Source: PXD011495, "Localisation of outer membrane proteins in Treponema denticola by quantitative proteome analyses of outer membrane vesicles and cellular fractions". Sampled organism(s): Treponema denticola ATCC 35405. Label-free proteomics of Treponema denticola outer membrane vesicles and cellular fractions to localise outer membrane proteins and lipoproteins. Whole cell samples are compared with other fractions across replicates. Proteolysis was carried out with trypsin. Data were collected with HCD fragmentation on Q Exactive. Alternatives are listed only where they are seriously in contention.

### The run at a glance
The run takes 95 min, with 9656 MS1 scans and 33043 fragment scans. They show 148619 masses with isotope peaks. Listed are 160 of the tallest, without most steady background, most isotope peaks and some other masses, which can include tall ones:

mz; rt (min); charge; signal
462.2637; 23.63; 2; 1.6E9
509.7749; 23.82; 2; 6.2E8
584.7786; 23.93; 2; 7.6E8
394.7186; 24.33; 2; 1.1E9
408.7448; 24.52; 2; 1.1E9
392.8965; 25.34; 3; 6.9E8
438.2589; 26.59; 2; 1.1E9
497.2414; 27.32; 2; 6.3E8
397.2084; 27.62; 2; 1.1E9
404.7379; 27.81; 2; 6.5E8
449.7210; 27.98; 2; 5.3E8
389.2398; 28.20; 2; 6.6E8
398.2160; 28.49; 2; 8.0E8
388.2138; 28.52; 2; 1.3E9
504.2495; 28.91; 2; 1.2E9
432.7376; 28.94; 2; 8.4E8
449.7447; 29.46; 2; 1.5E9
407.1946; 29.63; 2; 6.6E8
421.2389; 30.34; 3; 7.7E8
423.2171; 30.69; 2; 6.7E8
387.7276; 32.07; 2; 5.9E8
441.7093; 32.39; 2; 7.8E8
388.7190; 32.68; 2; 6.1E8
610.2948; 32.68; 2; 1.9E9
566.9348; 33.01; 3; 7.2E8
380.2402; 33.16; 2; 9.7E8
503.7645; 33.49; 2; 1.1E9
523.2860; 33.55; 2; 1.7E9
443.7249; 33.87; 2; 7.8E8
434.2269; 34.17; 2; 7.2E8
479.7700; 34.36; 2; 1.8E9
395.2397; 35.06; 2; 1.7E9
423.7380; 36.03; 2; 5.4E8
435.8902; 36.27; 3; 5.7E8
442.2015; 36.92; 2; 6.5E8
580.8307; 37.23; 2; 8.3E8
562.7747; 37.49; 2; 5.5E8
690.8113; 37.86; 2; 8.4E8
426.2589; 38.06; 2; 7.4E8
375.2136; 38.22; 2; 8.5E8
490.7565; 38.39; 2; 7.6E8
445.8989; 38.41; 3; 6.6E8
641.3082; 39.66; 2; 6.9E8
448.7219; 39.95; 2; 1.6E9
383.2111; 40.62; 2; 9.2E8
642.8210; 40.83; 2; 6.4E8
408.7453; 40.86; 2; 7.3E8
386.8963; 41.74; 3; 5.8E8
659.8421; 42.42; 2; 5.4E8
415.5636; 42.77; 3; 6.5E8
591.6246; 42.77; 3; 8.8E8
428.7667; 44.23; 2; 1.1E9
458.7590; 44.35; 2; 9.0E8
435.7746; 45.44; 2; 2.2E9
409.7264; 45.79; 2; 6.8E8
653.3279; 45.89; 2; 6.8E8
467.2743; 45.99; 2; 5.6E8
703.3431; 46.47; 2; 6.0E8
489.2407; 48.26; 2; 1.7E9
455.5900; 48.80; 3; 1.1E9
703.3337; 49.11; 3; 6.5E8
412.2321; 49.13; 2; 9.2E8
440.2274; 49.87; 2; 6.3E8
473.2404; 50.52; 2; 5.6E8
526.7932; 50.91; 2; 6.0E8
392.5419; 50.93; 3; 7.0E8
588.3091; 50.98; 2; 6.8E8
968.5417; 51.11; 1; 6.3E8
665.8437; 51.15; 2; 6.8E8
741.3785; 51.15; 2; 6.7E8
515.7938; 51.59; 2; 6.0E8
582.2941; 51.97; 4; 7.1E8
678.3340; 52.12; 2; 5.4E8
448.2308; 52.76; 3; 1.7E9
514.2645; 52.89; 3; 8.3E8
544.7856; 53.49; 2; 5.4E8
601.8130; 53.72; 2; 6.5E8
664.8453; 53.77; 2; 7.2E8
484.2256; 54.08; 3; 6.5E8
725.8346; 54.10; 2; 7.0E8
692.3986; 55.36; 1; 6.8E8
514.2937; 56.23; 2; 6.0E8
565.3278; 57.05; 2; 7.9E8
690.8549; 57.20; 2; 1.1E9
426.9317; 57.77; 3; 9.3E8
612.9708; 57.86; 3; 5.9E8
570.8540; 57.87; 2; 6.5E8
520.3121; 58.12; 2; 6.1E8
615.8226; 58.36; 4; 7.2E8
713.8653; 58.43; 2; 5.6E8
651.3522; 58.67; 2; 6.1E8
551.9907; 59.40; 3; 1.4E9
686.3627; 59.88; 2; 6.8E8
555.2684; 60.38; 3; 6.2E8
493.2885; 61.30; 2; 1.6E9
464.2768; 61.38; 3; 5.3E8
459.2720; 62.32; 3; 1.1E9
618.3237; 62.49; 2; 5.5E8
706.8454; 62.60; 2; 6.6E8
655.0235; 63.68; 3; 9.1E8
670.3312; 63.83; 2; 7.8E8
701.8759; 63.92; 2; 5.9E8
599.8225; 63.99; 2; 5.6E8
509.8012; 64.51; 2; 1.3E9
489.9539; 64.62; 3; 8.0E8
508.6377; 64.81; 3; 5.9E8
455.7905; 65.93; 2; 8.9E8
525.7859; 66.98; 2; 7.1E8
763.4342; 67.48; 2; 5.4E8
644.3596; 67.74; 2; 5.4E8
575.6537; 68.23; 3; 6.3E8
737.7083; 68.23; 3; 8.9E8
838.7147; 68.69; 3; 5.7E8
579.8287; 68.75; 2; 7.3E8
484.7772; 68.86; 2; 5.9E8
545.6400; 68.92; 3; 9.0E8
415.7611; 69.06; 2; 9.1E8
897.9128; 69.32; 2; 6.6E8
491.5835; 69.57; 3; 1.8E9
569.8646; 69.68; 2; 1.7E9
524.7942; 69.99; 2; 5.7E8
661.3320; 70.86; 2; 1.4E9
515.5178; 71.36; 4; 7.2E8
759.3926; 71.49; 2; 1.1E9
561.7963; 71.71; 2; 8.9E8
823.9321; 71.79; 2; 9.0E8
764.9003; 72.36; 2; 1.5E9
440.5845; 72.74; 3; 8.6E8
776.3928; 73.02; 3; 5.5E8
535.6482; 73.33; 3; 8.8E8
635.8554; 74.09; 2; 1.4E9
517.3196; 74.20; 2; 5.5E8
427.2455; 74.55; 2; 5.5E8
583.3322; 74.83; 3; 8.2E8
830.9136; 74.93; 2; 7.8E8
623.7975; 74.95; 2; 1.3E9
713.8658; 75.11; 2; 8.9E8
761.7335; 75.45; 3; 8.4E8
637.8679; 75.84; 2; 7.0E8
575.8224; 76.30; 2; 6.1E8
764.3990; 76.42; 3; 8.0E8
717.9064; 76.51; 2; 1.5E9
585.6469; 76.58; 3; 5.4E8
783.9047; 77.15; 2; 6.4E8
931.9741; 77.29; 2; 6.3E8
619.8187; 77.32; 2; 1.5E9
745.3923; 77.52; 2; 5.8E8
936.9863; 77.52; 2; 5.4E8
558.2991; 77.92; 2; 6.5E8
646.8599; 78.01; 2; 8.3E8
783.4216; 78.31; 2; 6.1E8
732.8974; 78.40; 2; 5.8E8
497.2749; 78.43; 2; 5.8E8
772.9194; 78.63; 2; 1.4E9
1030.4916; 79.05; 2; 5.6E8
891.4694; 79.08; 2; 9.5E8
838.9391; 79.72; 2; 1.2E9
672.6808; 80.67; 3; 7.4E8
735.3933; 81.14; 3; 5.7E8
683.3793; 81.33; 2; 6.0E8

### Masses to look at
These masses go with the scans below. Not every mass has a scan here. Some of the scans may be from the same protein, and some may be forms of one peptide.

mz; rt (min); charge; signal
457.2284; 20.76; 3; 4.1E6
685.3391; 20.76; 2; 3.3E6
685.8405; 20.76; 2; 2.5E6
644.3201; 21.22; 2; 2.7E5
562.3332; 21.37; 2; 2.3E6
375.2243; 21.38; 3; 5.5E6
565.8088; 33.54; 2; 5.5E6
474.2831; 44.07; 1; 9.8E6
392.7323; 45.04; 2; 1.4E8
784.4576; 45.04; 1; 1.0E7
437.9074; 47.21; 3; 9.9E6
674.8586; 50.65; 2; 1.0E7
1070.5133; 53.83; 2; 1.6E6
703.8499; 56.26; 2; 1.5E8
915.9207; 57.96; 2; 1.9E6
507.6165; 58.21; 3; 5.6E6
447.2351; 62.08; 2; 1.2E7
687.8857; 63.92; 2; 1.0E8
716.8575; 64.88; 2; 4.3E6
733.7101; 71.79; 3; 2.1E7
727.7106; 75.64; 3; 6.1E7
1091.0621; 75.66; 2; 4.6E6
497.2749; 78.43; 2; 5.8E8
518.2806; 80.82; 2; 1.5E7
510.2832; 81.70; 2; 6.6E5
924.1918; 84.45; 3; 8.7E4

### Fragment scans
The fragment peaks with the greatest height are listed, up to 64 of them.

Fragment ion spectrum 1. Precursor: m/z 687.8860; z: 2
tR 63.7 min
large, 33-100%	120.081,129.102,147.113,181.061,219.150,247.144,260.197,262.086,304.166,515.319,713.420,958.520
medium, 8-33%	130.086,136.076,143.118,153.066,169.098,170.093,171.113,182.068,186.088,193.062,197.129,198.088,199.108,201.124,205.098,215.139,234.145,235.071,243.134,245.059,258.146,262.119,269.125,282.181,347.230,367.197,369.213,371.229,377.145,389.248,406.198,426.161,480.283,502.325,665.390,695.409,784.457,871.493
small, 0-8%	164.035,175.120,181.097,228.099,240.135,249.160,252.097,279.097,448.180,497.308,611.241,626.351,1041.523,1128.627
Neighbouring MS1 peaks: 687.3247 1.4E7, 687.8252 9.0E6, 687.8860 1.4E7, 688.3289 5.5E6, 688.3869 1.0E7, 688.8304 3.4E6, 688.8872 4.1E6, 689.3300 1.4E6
Ions assigned: 147.113: y1 +K; 234.145: y2 +S; 347.230: y3 +I; 515.319: y5 +PA; 713.420: y7 +PT; 784.457: y8 +A; 871.493: y9 +S; 958.520: y10 +S; 1128.627: y12 +GI; 247.144: b2 +VF; 304.166: b3 +G; 129.102: y1-H2O; 130.086: y1-NH3; 497.308: y5-H2O; 695.409: y7-H2O; 219.150: a2; 143.118: internal GI-CO; 169.098: internal AP; 171.113: internal GI; 181.097: internal PT-H2O; 199.108: internal PT; 201.124: internal IS; 205.098: internal FG; 240.135: internal GIS-H2O; 258.146: internal GIS; 282.181: internal PAI; 367.197: internal APTP; 369.213: internal PAIS; 480.283: internal PTPAI; 120.081: immonium F
Candidate: VFGISSAPTPAISK (prob. 99%)
Protein: Carbon starvation protein CstA, putative (TDE_0012, Q73RS3)

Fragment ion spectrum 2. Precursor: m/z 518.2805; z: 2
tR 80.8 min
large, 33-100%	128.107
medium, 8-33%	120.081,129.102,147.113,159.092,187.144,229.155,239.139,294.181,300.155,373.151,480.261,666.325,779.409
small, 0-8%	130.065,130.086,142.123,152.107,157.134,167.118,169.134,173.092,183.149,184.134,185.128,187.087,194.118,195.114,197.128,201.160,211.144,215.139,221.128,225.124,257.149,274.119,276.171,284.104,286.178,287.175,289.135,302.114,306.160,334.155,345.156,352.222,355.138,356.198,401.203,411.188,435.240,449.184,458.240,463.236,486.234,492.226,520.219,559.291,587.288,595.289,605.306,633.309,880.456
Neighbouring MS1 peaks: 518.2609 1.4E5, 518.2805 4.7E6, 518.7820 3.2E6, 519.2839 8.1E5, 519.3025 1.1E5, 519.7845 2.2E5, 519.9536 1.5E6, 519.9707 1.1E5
Ions assigned: 147.113: y1 +K; 294.181: y2 +F; 480.261: y3 +W; 595.289: y4 +D; 666.325: y5 +A; 779.409: y6 +L; 880.456: y7 +T; 257.149: b2 +[Acetyl]-LT; 129.102: y1-H2O; 130.086: y1-NH3; 276.171: y2-H2O; 463.236: y3-NH3; 239.139: b2-H2O; 352.222: b3-H2O; 128.107: a1; 229.155: a2; 157.134: internal LA-CO; 185.128: internal LA; 187.144: internal TL-CO; 197.128: internal TL-H2O; 215.139: internal TL; 274.119: internal DW-CO; 286.178: internal TLA; 300.155: internal LAD; 302.114: internal DW; 306.160: internal WF-CO; 334.155: internal WF; 373.151: internal ADW; 401.203: internal TLAD; 449.184: internal DWF; 486.234: internal LADW; 520.219: internal ADWF; 120.081: immonium F; 159.092: immonium W
Candidate: [Acetyl]-LTLADWFK (prob. 90%)
Protein: Carbon starvation protein CstA, putative (TDE_0012, Q73RS3)

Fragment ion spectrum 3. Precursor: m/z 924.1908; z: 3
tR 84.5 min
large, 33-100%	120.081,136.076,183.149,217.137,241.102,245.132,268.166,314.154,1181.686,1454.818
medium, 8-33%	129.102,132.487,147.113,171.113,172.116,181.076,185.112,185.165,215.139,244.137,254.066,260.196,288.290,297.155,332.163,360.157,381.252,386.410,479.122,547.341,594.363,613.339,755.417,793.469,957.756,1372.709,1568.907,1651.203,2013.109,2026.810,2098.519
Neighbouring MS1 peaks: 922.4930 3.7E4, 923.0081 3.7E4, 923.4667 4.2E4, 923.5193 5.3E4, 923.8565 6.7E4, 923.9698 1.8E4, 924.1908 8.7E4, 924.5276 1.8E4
Ions assigned: 147.113: y1 +K; 547.341: y4 +IMR; 793.469: y6 +FV; 1181.686: y10; 1454.818: y12 +C[Carbamidomethyl]L; 245.132: b2 +MI; 332.163: b3 +S; 129.102: y1-H2O; 314.154: b3-H2O; 217.137: a2; 171.113: internal IG; 268.166: internal PIG; 381.252: internal PIGI; 120.081: immonium F; 136.076: immonium Y
Candidate: MISYPIGIAAALIC[Carbamidomethyl]LGAFIFVIMRK selected as M+2 (prob. 90%)
Protein: Carbon starvation protein CstA, putative (TDE_0012, Q73RS3)

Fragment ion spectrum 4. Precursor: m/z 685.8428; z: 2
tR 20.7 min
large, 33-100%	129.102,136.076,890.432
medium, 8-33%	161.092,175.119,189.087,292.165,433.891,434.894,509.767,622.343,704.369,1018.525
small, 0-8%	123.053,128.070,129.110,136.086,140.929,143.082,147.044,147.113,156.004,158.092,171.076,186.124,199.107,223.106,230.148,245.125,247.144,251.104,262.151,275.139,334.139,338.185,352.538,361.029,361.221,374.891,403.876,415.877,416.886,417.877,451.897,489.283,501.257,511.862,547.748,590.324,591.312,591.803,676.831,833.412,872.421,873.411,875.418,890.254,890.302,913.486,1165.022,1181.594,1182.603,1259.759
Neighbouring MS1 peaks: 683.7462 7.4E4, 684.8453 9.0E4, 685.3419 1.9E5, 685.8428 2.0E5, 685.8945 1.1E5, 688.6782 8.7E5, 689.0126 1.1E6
Ions assigned: 175.119: y1 +R; 262.151: y2 +S; 361.221: y3 +V; 489.283: y4 +Q; 590.324: y5 +T; 704.369: y6 +N; 833.412: y7 +E; 890.432: y8 +G; 1018.525: y9 +K; 509.767: y9++; 1181.594: y10 +Y; 189.087: b2 +TS; 158.092: y1-NH3; 245.125: y2-NH3; 872.421: y8-H2O; 873.411: y8-NH3; 501.257: y9-NH3++; 171.076: b2-H2O; 334.139: b3-H2O; 161.092: a2; 676.831: p-NH3++; 186.124: internal KG; 223.106: internal SY-CO; 251.104: internal SY; 292.165: internal YK; 136.076: immonium Y; 1182.603: y10 isotope
Candidate: TSYKGENTQVSR selected as M+1 (prob. 99%)
Protein: DUF4097 domain-containing protein (TDE_1859, Q73LK3)

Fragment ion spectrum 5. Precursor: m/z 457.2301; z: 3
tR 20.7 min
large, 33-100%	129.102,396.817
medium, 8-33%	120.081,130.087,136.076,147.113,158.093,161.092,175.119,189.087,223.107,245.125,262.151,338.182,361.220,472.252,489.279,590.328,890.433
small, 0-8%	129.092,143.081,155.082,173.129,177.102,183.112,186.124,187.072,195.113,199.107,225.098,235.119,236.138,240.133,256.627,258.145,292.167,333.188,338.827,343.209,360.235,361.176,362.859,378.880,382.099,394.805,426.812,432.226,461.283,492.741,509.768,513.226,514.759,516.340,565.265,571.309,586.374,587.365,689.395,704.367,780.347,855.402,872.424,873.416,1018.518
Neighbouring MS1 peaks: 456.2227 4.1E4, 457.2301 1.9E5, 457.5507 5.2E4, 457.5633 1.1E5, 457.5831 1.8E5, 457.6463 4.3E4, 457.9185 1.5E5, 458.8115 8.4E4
Ions assigned: 175.119: y1 +R; 262.151: y2 +S; 361.220: y3 +V; 489.279: y4 +Q; 590.328: y5 +T; 704.367: y6 +N; 890.433: y8 +GE; 1018.518: y9 +K; 509.768: y9++; 189.087: b2 +TS; 780.347: b7; 158.093: y1-NH3; 245.125: y2-NH3; 343.209: y3-H2O; 472.252: y4-NH3; 236.138: y4-H2O++; 872.424: y8-H2O; 161.092: a2; 186.124: internal KG; 187.072: internal GE; 292.167: internal YK; 136.076: immonium Y
Candidate: TSYKGENTQVSR (prob. 99%)
Protein: DUF4097 domain-containing protein (TDE_1859, Q73LK3)

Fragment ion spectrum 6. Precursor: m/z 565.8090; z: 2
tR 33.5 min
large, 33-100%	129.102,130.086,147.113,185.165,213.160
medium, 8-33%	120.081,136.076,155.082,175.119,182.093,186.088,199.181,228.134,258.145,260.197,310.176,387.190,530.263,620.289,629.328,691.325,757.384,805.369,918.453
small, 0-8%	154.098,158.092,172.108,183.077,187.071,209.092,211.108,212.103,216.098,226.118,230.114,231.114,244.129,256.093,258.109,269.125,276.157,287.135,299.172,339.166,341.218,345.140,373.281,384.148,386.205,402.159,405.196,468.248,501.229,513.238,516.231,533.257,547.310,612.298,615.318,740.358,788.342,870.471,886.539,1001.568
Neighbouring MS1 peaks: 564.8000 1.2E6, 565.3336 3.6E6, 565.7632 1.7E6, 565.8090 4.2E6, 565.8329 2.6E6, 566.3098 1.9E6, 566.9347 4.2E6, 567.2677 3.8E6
Ions assigned: 147.113: y1 +K; 276.157: y2 +E; 405.196: y3 +E; 533.257: y4 +Q; 620.289: y5 +S; 691.325: y6 +A; 805.369: y7 +N; 918.453: y8 +I; 213.160: b2 +VL; 129.102: y1-H2O; 130.086: y1-NH3; 258.145: y2-H2O; 387.190: y3-H2O; 516.231: y4-NH3; 788.342: y7-NH3; 185.165: a2; 269.125: internal ASQ-H2O; 287.135: internal ASQ; 299.172: internal INA; 341.218: internal LIN; 345.140: internal SQE; 386.205: internal INAS
Candidate: VLINASQEEK (prob. 99%)
Protein: DUF4097 domain-containing protein (TDE_1859, Q73LK3)

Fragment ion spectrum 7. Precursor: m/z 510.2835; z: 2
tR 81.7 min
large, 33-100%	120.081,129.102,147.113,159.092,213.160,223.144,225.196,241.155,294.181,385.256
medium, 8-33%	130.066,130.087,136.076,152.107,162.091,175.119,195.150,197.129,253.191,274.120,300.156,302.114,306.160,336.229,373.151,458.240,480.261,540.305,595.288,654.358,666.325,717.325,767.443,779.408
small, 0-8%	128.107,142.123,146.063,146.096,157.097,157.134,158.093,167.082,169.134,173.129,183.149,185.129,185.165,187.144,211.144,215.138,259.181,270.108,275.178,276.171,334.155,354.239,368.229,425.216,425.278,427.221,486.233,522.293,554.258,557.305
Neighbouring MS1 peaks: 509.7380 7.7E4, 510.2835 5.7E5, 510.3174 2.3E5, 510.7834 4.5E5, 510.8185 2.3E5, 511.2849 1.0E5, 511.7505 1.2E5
Compared with scan 2, this peptide measures about 15.99 Da lighter. Shared peaks include scan 2's y1, y2, y3, y4, y5 and y6. Shifted by that mass: that scan's b2 to 241.155.
Ions assigned: 147.113: y1 +K; 294.181: y2 +F; 480.261: y3 +W; 595.288: y4 +D; 666.325: y5 +A; 779.408: y6 +L; 241.155: b2 +[Delta:H(2)C(2)]-LT; 354.239: b3 +L; 425.278: b4 +A; 540.305: b5 +D; 129.102: y1-H2O; 130.087: y1-NH3; 276.171: y2-H2O; 223.144: b2-H2O; 336.229: b3-H2O; 522.293: b5-H2O; 213.160: a2; 157.134: internal LA-CO; 185.129: internal LA; 187.144: internal TL-CO; 197.129: internal TL-H2O; 215.138: internal TL; 274.120: internal DW-CO; 300.156: internal LAD; 302.114: internal DW; 306.160: internal WF-CO; 334.155: internal WF; 373.151: internal ADW; 486.233: internal LADW; 120.081: immonium F; 159.092: immonium W
Candidate: [Delta:H(2)C(2)]-LTLADWFK (prob. 85%); else something unlisted (prob. 15%)
Protein: Carbon starvation protein CstA, putative (TDE_0012, Q73RS3)

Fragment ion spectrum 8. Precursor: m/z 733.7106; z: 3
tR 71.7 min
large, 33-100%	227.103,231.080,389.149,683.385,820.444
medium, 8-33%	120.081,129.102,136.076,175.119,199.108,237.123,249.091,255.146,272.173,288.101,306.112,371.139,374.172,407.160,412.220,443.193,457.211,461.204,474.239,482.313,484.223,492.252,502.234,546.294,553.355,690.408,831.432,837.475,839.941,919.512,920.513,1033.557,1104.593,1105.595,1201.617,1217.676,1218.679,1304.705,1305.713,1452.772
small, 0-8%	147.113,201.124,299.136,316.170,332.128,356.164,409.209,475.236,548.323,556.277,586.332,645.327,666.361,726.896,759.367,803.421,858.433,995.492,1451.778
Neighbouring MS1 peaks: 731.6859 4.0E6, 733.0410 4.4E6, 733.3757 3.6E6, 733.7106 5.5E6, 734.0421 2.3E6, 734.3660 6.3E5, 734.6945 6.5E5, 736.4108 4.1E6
Ions assigned: 175.119: y1 +R; 272.173: y2 +P; 586.332: y5 +SNL; 683.385: y6 +P; 820.444: y7 +H; 919.512: y8 +V; 1033.557: y9 +N; 1104.593: y10 +A; 1217.676: y11 +L; 1304.705: y12 +S; 1451.778: y13 +F; 306.112: b3 +GTM[Oxidation]; 407.160: b4 +T; 255.146: y2-NH3; 666.361: y6-NH3; 803.421: y7-NH3; 288.101: b3-H2O; 389.149: b4-H2O; 502.234: b5-H2O; 199.108: internal PE-CO; 201.124: internal SL; 227.103: internal PE; 231.080: internal TM[Oxidation]-H2O; 249.091: internal TM[Oxidation]; 299.136: internal PSN; 356.164: internal PEF-H2O; 374.172: internal PEF; 412.220: internal PSNL; 461.204: internal PEFS; 645.327: internal PEFSLA; 120.081: immonium F; 920.513: y8 isotope; 1105.595: y10 isotope; 1218.679: y11 isotope; 1305.713: y12 isotope; 1452.772: y13 isotope
Candidate: GTM[Oxidation]TIPEFSLANVHPSNLPR selected as M+2 (prob. 99%)
Protein: Carbon starvation protein CstA, putative (TDE_0012, Q73RS3)

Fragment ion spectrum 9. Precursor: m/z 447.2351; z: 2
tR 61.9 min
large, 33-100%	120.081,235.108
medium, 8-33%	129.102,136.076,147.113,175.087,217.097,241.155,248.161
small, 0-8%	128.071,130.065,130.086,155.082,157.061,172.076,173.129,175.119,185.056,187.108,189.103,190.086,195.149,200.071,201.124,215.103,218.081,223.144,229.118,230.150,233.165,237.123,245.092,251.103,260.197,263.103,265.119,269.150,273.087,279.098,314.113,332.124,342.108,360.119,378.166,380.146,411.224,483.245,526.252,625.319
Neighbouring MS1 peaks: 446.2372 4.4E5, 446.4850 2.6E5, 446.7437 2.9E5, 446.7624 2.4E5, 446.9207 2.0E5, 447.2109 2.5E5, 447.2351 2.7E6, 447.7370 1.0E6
Ions assigned: none made
Candidate: unidentified

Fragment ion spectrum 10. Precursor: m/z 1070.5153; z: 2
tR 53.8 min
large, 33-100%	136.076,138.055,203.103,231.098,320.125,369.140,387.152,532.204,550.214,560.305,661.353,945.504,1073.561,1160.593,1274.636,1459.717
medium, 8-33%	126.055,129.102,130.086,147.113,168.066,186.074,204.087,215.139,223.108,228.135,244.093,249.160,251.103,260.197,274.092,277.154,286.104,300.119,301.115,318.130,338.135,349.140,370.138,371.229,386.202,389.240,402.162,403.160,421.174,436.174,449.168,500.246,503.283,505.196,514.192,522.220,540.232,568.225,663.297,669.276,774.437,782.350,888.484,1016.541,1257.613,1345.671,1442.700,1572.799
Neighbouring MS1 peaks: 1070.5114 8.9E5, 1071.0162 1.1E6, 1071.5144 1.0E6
Ions assigned: 147.113: y1 +K; 260.197: y2 +L; 389.240: y3 +E; 503.283: y4 +N; 560.305: y5 +G; 661.353: y6 +T; 774.437: y7 +I; 888.484: y8 +N; 945.504: y9 +G; 1016.541: y10 +A; 1073.561: y11 +G; 1160.593: y12 +S; 1274.636: y13 +N; 1345.671: y14 +A; 1459.717: y15 +N; 1572.799: y16 +I; 231.098: b2 +TE; 318.130: b3 +S; 568.225: b5 +SY; 129.102: y1-H2O; 130.086: y1-NH3; 371.229: y3-H2O; 1257.613: y13-NH3; 1442.700: y15-NH3; 300.119: b3-H2O; 387.152: b4-H2O; 550.214: b5-H2O; 663.297: b6-H2O; 203.103: a2; 540.232: a5; 215.139: internal IT; 223.108: internal SY-CO; 228.135: internal IN; 244.093: internal NE; 249.160: internal YI-CO; 251.103: internal SY; 277.154: internal YI; 301.115: internal GNE; 320.125: internal SSY-H2O; 338.135: internal SSY; 386.202: internal GNIT; 402.162: internal TGNE; 136.076: immonium Y
Candidate: TESSYINANSGAGNITGNELK (prob. 99%)
Protein: DUF4097 domain-containing protein (TDE_1859, Q73LK3)

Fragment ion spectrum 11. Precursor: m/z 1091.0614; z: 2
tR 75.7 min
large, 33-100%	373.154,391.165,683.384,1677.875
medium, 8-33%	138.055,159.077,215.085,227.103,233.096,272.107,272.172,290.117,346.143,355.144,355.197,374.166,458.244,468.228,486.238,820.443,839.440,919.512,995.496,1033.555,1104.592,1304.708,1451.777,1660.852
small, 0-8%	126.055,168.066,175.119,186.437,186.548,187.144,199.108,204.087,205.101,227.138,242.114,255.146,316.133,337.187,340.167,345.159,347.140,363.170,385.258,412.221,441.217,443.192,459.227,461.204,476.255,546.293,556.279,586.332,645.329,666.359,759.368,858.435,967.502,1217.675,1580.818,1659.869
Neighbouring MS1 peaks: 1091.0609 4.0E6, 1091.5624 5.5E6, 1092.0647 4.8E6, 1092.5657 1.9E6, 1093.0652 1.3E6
Ions assigned: 175.119: y1 +R; 272.172: y2 +P; 385.258: y3 +L; 586.332: y5 +SN; 683.384: y6 +P; 820.443: y7 +H; 919.512: y8 +V; 1033.555: y9 +N; 1104.592: y10 +A; 1217.675: y11 +L; 1304.708: y12 +S; 1451.777: y13 +F; 1580.818: y14 +E; 1677.875: y15 +P; 839.440: y15++; 159.077: b2 +GT; 290.117: b3 +M; 391.165: b4 +T; 255.146: y2-NH3; 666.359: y6-NH3; 1659.869: y15-H2O; 1660.852: y15-NH3; 272.107: b3-H2O; 373.154: b4-H2O; 486.238: b5-H2O; 995.496: b19-NH3++; 363.170: a4; 199.108: internal PE-CO; 205.101: internal TM-CO; 215.085: internal TM-H2O; 227.103: internal PE; 233.096: internal TM; 412.221: internal PSNL; 461.204: internal PEFS; 645.329: internal PEFSLA
Candidate: GTMTIPEFSLANVHPSNLPR (prob. 99%)
Protein: Carbon starvation protein CstA, putative (TDE_0012, Q73RS3)

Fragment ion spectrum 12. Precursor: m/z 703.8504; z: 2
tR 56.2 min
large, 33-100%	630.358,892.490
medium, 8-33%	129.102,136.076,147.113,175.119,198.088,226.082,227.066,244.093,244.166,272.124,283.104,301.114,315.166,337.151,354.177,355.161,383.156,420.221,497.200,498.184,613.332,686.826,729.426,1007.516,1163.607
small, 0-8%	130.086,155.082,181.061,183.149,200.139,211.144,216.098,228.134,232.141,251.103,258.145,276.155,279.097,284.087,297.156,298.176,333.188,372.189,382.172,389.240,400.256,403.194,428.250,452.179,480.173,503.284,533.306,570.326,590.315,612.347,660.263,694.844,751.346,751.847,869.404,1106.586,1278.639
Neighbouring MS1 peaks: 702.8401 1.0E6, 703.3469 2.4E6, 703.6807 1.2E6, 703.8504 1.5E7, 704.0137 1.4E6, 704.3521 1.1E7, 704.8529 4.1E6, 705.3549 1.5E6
Ions assigned: 175.119: y1 +R; 232.141: y2 +G; 333.188: y3 +T; 420.221: y4 +S; 533.306: y5 +L; 630.358: y6 +P; 729.426: y7 +V; 892.490: y8 +Y; 1007.516: y9 +D; 1106.586: y10 +V; 1163.607: y11 +G; 1278.639: y12 +D; 244.093: b2 +QD; 301.114: b3 +G; 403.194: y4-NH3; 612.347: y6-H2O; 613.332: y6-NH3; 226.082: b2-H2O; 227.066: b2-NH3; 283.104: b3-H2O; 284.087: b3-NH3; 382.172: b4-H2O; 383.156: b4-NH3; 497.200: b5-H2O; 498.184: b5-NH3; 660.263: b6-H2O; 216.098: a2; 694.844: p-H2O++; 183.149: internal PL-CO; 211.144: internal PL; 251.103: internal DY-CO; 272.124: internal DGV; 279.097: internal DY; 298.176: internal PLS; 136.076: immonium Y
Candidate: QDGVDYVPLSTGR (prob. 99%)
Protein: Carbon starvation protein CstA, putative (TDE_0012, Q73RS3)

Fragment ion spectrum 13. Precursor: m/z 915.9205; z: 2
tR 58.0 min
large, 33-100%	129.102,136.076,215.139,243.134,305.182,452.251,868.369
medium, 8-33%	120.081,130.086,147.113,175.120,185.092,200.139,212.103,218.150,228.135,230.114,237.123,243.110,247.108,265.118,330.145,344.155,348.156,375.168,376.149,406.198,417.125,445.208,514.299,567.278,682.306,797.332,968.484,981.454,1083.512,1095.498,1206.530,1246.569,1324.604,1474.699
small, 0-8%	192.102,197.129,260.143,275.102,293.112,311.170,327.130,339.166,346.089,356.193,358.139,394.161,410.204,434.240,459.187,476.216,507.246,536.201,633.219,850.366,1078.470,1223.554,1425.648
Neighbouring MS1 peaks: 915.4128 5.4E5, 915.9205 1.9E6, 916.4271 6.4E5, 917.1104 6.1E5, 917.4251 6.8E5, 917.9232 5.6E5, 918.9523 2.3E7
Ions assigned: 147.113: y1 +K; 218.150: y2 +A; 305.182: y3 +S; 452.251: y4 +F; 567.278: y5 +D; 682.306: y6 +D; 797.332: y7 +D; 868.369: y8 +A; 981.454: y9 +I; 1095.498: y10 +N; 1223.554: y11 +Q; 1324.604: y12 +T; 1425.648: y13 +T; 243.134: b2 +IE; 406.198: b3 +Y; 507.246: b4 +T; 129.102: y1-H2O; 130.086: y1-NH3; 200.139: y2-H2O; 434.240: y4-H2O; 850.366: y8-H2O; 1078.470: y10-NH3; 1206.530: y11-NH3; 1246.569: b11-H2O; 215.139: a2; 212.103: internal TQ-H2O; 228.135: internal NI; 230.114: internal TQ; 237.123: internal YT-CO; 243.110: internal QN; 247.108: internal YT-H2O; 265.118: internal YT; 275.102: internal EY-H2O; 293.112: internal EY; 344.155: internal TQN; 346.089: internal DDD; 356.193: internal QNI; 376.149: internal EYT-H2O; 394.161: internal EYT; 417.125: internal ADDD; 120.081: immonium F; 136.076: immonium Y
Candidate: IEYTTQNIADDDFSAK (prob. 99%)
Protein: DUF4097 domain-containing protein (TDE_1859, Q73LK3)

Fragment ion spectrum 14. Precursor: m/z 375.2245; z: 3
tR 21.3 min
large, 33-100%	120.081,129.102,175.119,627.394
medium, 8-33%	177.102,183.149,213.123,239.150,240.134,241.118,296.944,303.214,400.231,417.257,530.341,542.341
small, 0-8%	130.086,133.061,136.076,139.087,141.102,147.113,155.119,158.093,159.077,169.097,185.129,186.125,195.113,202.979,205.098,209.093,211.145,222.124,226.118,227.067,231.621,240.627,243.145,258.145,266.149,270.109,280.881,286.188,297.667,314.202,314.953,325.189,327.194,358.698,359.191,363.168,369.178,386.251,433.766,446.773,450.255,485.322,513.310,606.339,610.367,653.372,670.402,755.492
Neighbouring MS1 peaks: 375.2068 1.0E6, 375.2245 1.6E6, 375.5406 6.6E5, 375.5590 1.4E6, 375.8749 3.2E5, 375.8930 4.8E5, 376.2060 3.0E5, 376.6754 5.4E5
Ions assigned: 175.119: y1 +R; 303.214: y2 +K; 417.257: y3 +N; 530.341: y4 +I; 627.394: y5 +P; 314.202: y5++; 755.492: y6 +K; 241.118: b2 +[Delta:H(2)C(2)]-VD; 369.178: b3 +Q; 297.667: b5++ +KP; 158.093: y1-NH3; 286.188: y2-NH3; 400.231: y3-NH3; 513.310: y4-NH3; 610.367: y5-NH3; 433.766: y7-NH3++; 240.134: b4-H2O++; 240.627: b4-NH3++; 213.123: a2; 183.149: internal PI-CO; 211.145: internal PI; 243.145: internal NK; 325.189: internal PIN
Candidate: [Delta:H(2)C(2)]-VDQKPINKR (prob. 90%)
Protein: Carbon starvation protein CstA, putative (TDE_0012, Q73RS3)

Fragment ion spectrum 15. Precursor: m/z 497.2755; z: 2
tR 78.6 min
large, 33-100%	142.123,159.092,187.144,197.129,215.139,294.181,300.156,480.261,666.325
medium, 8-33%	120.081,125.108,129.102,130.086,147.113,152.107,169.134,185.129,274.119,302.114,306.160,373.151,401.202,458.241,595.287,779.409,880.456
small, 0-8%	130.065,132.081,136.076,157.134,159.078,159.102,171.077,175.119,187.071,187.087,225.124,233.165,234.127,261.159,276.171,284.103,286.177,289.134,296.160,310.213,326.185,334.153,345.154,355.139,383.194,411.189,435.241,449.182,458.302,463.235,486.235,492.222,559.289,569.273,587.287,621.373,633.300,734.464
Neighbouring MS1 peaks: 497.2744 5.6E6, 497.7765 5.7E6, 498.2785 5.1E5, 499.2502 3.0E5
Against scan 7, the neutral mass is about 26.02 Da lighter. Shared peaks include that scan's y1, y2, y3, y4, y5 and y6. Moved by the same mass: that scan's b2 to 215.139.
Ions assigned: 147.113: y1 +K; 294.181: y2 +F; 480.261: y3 +W; 595.287: y4 +D; 666.325: y5 +A; 779.409: y6 +L; 880.456: y7 +T; 215.139: b2 +LT; 129.102: y1-H2O; 130.086: y1-NH3; 276.171: y2-H2O; 463.235: y3-NH3; 197.129: b2-H2O; 310.213: b3-H2O; 187.144: a2; 157.134: internal LA-CO; 185.129: internal LA; 187.071: internal AD; 274.119: internal DW-CO; 286.177: internal TLA; 300.156: internal LAD; 302.114: internal DW; 306.160: internal WF-CO; 334.153: internal WF; 373.151: internal ADW; 401.202: internal TLAD; 449.182: internal DWF; 486.235: internal LADW; 120.081: immonium F; 159.092: immonium W
Candidate: LTLADWFK (prob. 99%)
Protein: Carbon starvation protein CstA, putative (TDE_0012, Q73RS3)

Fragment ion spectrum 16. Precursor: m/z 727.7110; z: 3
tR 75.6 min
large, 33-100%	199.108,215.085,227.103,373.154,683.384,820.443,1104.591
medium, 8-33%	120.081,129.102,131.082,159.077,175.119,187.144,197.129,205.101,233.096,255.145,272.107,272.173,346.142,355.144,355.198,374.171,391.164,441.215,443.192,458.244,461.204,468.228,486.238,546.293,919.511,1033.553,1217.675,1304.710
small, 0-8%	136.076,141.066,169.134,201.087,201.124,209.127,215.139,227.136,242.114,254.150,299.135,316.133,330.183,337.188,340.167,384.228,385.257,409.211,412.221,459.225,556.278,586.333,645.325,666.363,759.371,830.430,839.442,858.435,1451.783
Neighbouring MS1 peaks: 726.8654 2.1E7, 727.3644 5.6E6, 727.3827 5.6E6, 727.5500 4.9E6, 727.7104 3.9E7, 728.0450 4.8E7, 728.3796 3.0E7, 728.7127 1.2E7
The same neutral mass as scan 11, at another charge and at about the same time. The peaks in common include that scan's y7, y8, y9, y10, y11, y12, y13 and y15++.
Ions assigned: 175.119: y1 +R; 272.173: y2 +P; 385.257: y3 +L; 586.333: y5 +SN; 683.384: y6 +P; 820.443: y7 +H; 919.511: y8 +V; 1033.553: y9 +N; 1104.591: y10 +A; 1217.675: y11 +L; 1304.710: y12 +S; 1451.783: y13 +F; 839.442: y15++ +PE; 159.077: b2 +GT; 391.164: b4 +MT; 255.145: y2-NH3; 666.363: y6-NH3; 830.430: y15-H2O++; 141.066: b2-H2O; 272.107: b3-H2O; 373.154: b4-H2O; 486.238: b5-H2O; 131.082: a2; 187.144: internal TI-CO; 197.129: internal TI-H2O; 199.108: internal PE-CO; 201.124: internal SL; 205.101: internal TM-CO; 215.085: internal TM-H2O; 215.139: internal TI; 227.103: internal PE; 233.096: internal TM; 299.135: internal PSN; 374.171: internal PEF; 412.221: internal PSNL; 461.204: internal PEFS; 645.325: internal PEFSLA; 120.081: immonium F
Candidate: GTMTIPEFSLANVHPSNLPR (prob. 99%)
Protein: Carbon starvation protein CstA, putative (TDE_0012, Q73RS3)

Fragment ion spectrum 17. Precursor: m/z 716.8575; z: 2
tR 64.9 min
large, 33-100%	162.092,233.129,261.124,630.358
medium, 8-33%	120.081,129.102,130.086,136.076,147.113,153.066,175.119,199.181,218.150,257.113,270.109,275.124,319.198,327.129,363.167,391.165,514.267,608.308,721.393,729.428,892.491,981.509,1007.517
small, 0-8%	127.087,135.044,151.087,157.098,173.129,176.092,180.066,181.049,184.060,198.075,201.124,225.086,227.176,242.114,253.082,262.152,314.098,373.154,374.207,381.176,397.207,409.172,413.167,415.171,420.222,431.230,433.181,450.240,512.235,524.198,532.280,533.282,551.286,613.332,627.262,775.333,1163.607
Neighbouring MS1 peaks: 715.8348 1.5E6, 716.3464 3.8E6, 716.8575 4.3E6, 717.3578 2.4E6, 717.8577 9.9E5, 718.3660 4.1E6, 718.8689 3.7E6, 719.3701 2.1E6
Compared with scan 12, the neutral mass is about 26.01 Da heavier. Recurring here: that scan's y1, y4, y6, y7, y8, y9 and y11. Moved by the same mass: that scan's b2 to 270.109, b3 to 327.129.
Ions assigned: 175.119: y1 +R; 420.222: y4 +STG; 630.358: y6 +PL; 729.428: y7 +V; 892.491: y8 +Y; 1007.517: y9 +D; 1163.607: y11 +GV; 270.109: b2 +[Delta:H(2)C(2)]-QD; 327.129: b3 +G; 613.332: y6-NH3; 253.082: b2-NH3; 409.172: b4-NH3; 524.198: b5-NH3; 127.087: a1; 242.114: a2; 136.076: immonium Y
Candidate: [Delta:H(2)C(2)]-QDGVDYVPLSTGR (prob. 70%); else something unlisted (prob. 30%)
Protein: Carbon starvation protein CstA, putative (TDE_0012, Q73RS3), if the peptide is right

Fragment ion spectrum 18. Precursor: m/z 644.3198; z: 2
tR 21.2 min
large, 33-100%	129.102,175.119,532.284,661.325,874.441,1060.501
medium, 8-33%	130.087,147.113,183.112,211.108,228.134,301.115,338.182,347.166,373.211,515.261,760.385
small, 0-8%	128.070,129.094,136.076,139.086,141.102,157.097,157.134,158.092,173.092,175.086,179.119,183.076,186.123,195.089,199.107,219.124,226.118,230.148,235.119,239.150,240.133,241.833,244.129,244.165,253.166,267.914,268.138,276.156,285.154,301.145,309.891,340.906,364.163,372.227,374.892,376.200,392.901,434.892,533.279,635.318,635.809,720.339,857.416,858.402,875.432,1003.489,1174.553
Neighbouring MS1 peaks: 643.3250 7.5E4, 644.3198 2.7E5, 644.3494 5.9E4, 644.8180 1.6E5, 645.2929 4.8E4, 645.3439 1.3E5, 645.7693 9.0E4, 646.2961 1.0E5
Ions assigned: 175.119: y1 +R; 347.166: y3 +GD; 532.284: y5 +GK; 661.325: y6 +E; 760.385: y7 +V; 874.441: y8 +N; 1003.489: y9 +E; 1060.501: y10 +G; 1174.553: y11 +N; 228.134: b2 +LN; 285.154: b3 +G; 158.092: y1-NH3; 515.261: y5-NH3; 857.416: y8-NH3; 211.108: b2-NH3; 635.318: p-H2O++; 635.809: p-NH3++; 186.123: internal GK; 301.115: internal NGE
Candidate: LNGENVEGKGDR (prob. 99%)
Protein: DUF4097 domain-containing protein (TDE_1859, Q73LK3)

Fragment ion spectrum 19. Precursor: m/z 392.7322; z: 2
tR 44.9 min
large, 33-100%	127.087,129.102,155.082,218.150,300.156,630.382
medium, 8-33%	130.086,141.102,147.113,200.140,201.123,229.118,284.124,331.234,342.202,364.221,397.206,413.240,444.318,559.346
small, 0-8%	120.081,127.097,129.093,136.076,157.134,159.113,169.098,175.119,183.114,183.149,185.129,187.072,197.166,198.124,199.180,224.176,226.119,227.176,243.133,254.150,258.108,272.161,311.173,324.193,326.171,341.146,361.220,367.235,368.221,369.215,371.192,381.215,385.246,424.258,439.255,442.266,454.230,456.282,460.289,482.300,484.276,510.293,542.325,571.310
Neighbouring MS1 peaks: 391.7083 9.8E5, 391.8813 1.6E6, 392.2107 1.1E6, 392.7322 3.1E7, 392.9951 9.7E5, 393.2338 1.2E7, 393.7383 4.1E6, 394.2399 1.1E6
Ions assigned: 147.113: y1 +K; 218.150: y2 +A; 331.234: y3 +L; 444.318: y4 +L; 559.346: y5 +D; 630.382: y6 +A; 364.221: y7++ +P; 155.082: b2 +GP; 226.119: b3 +A; 341.146: b4 +D; 454.230: b5 +L; 129.102: y1-H2O; 130.086: y1-NH3; 200.140: y2-H2O; 201.123: y2-NH3; 127.087: a2; 198.124: a3; 141.102: internal PA-CO; 157.134: internal LA-CO; 169.098: internal PA; 185.129: internal LA; 187.072: internal AD; 199.180: internal LL-CO; 227.176: internal LL; 229.118: internal DL; 284.124: internal PAD; 300.156: internal ADL; 342.202: internal DLL; 397.206: internal PADL; 413.240: internal ADLL; 510.293: internal PADLL
Candidate: GPADLLAK (prob. 99%)
Protein: Carbon starvation protein CstA, putative (TDE_0012, Q73RS3)

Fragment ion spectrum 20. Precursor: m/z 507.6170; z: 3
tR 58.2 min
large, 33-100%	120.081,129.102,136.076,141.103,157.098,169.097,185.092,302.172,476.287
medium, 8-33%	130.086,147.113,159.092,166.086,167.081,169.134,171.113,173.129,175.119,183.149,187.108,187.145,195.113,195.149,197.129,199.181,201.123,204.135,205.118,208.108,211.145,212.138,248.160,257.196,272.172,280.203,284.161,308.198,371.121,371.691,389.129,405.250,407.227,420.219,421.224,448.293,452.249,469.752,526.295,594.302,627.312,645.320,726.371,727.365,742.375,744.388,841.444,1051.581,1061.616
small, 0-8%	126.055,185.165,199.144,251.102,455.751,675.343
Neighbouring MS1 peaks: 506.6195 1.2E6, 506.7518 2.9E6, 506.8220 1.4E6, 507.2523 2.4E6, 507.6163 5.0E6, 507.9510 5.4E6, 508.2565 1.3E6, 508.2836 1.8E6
Ions assigned: 205.118: y2 +SV; 302.172: y3 +P; 257.196: b2 +KK; 129.102: b2++; 645.320: b6; 744.388: b7 +V; 841.444: b8 +P; 421.224: b8++; 469.752: b9++ +P; 1051.581: b10 +I; 526.295: b10++; 187.108: y2-H2O; 284.161: y3-H2O; 452.249: y5-H2O; 627.312: b6-H2O; 726.371: b7-H2O; 727.365: b7-NH3; 308.198: internal PPI; 389.129: internal N[Deamidated]GTD; 405.250: internal PPIP; 476.287: internal PPIPA
Candidate: KKN[Deamidated]GTDVPPIPAPSV (prob. 90%)
Protein: Carbon starvation protein CstA, putative (TDE_0012, Q73RS3)

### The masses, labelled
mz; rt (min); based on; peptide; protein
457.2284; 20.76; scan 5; TSYKGENTQVSR; DUF4097 domain-containing protein (Q73LK3)
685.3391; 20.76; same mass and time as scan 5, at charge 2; TSYKGENTQVSR; DUF4097 domain-containing protein (Q73LK3)
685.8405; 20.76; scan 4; TSYKGENTQVSR selected as M+1; DUF4097 domain-containing protein (Q73LK3)
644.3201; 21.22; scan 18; LNGENVEGKGDR; DUF4097 domain-containing protein (Q73LK3)
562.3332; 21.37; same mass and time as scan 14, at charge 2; [Delta:H(2)C(2)]-VDQKPINKR; Carbon starvation protein CstA, putative (Q73RS3)
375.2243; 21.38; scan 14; [Delta:H(2)C(2)]-VDQKPINKR; Carbon starvation protein CstA, putative (Q73RS3)
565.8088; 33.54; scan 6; VLINASQEEK; DUF4097 domain-containing protein (Q73LK3)
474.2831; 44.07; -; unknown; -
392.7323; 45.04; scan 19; GPADLLAK; Carbon starvation protein CstA, putative (Q73RS3)
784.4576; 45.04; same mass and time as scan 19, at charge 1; GPADLLAK; Carbon starvation protein CstA, putative (Q73RS3)
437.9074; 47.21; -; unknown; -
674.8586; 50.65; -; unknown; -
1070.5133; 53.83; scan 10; TESSYINANSGAGNITGNELK; DUF4097 domain-containing protein (Q73LK3)
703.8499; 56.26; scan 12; QDGVDYVPLSTGR; Carbon starvation protein CstA, putative (Q73RS3)
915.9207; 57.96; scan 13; IEYTTQNIADDDFSAK; DUF4097 domain-containing protein (Q73LK3)
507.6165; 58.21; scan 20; KKN[Deamidated]GTDVPPIPAPSV; Carbon starvation protein CstA, putative (Q73RS3)
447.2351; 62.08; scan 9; unknown; -
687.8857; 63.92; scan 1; VFGISSAPTPAISK; Carbon starvation protein CstA, putative (Q73RS3)
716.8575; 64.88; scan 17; [Delta:H(2)C(2)]-QDGVDYVPLSTGR (uncertain); Carbon starvation protein CstA, putative (Q73RS3), if the peptide is right
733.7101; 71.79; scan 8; GTM[Oxidation]TIPEFSLANVHPSNLPR selected as M+2; Carbon starvation protein CstA, putative (Q73RS3)
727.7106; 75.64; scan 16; GTMTIPEFSLANVHPSNLPR; Carbon starvation protein CstA, putative (Q73RS3)
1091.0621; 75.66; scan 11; GTMTIPEFSLANVHPSNLPR; Carbon starvation protein CstA, putative (Q73RS3)
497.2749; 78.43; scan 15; LTLADWFK; Carbon starvation protein CstA, putative (Q73RS3)
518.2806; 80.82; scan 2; [Acetyl]-LTLADWFK; Carbon starvation protein CstA, putative (Q73RS3)
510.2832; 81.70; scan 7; [Delta:H(2)C(2)]-LTLADWFK; Carbon starvation protein CstA, putative (Q73RS3)
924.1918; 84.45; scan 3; MISYPIGIAAALIC[Carbamidomethyl]LGAFIFVIMRK selected as M+2; Carbon starvation protein CstA, putative (Q73RS3)

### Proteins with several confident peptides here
- Scans 1, 2, 3, 7, 8, 11, 12, 14, 15, 16, 19 and 20: 8 peptides of Carbon starvation protein CstA, putative (TDE_0012, Q73RS3). These scans cover residues 25-51, 144-151, 211-230, 347-363 and 445-484 of its 484 residues. Scan 17 may belong here too.
- Scans 4, 5, 6, 10, 13 and 18: 5 peptides of DUF4097 domain-containing protein (TDE_1859, Q73LK3). These scans cover residues 62-73, 93-118, 262-282 and 357-368 of its 397 residues.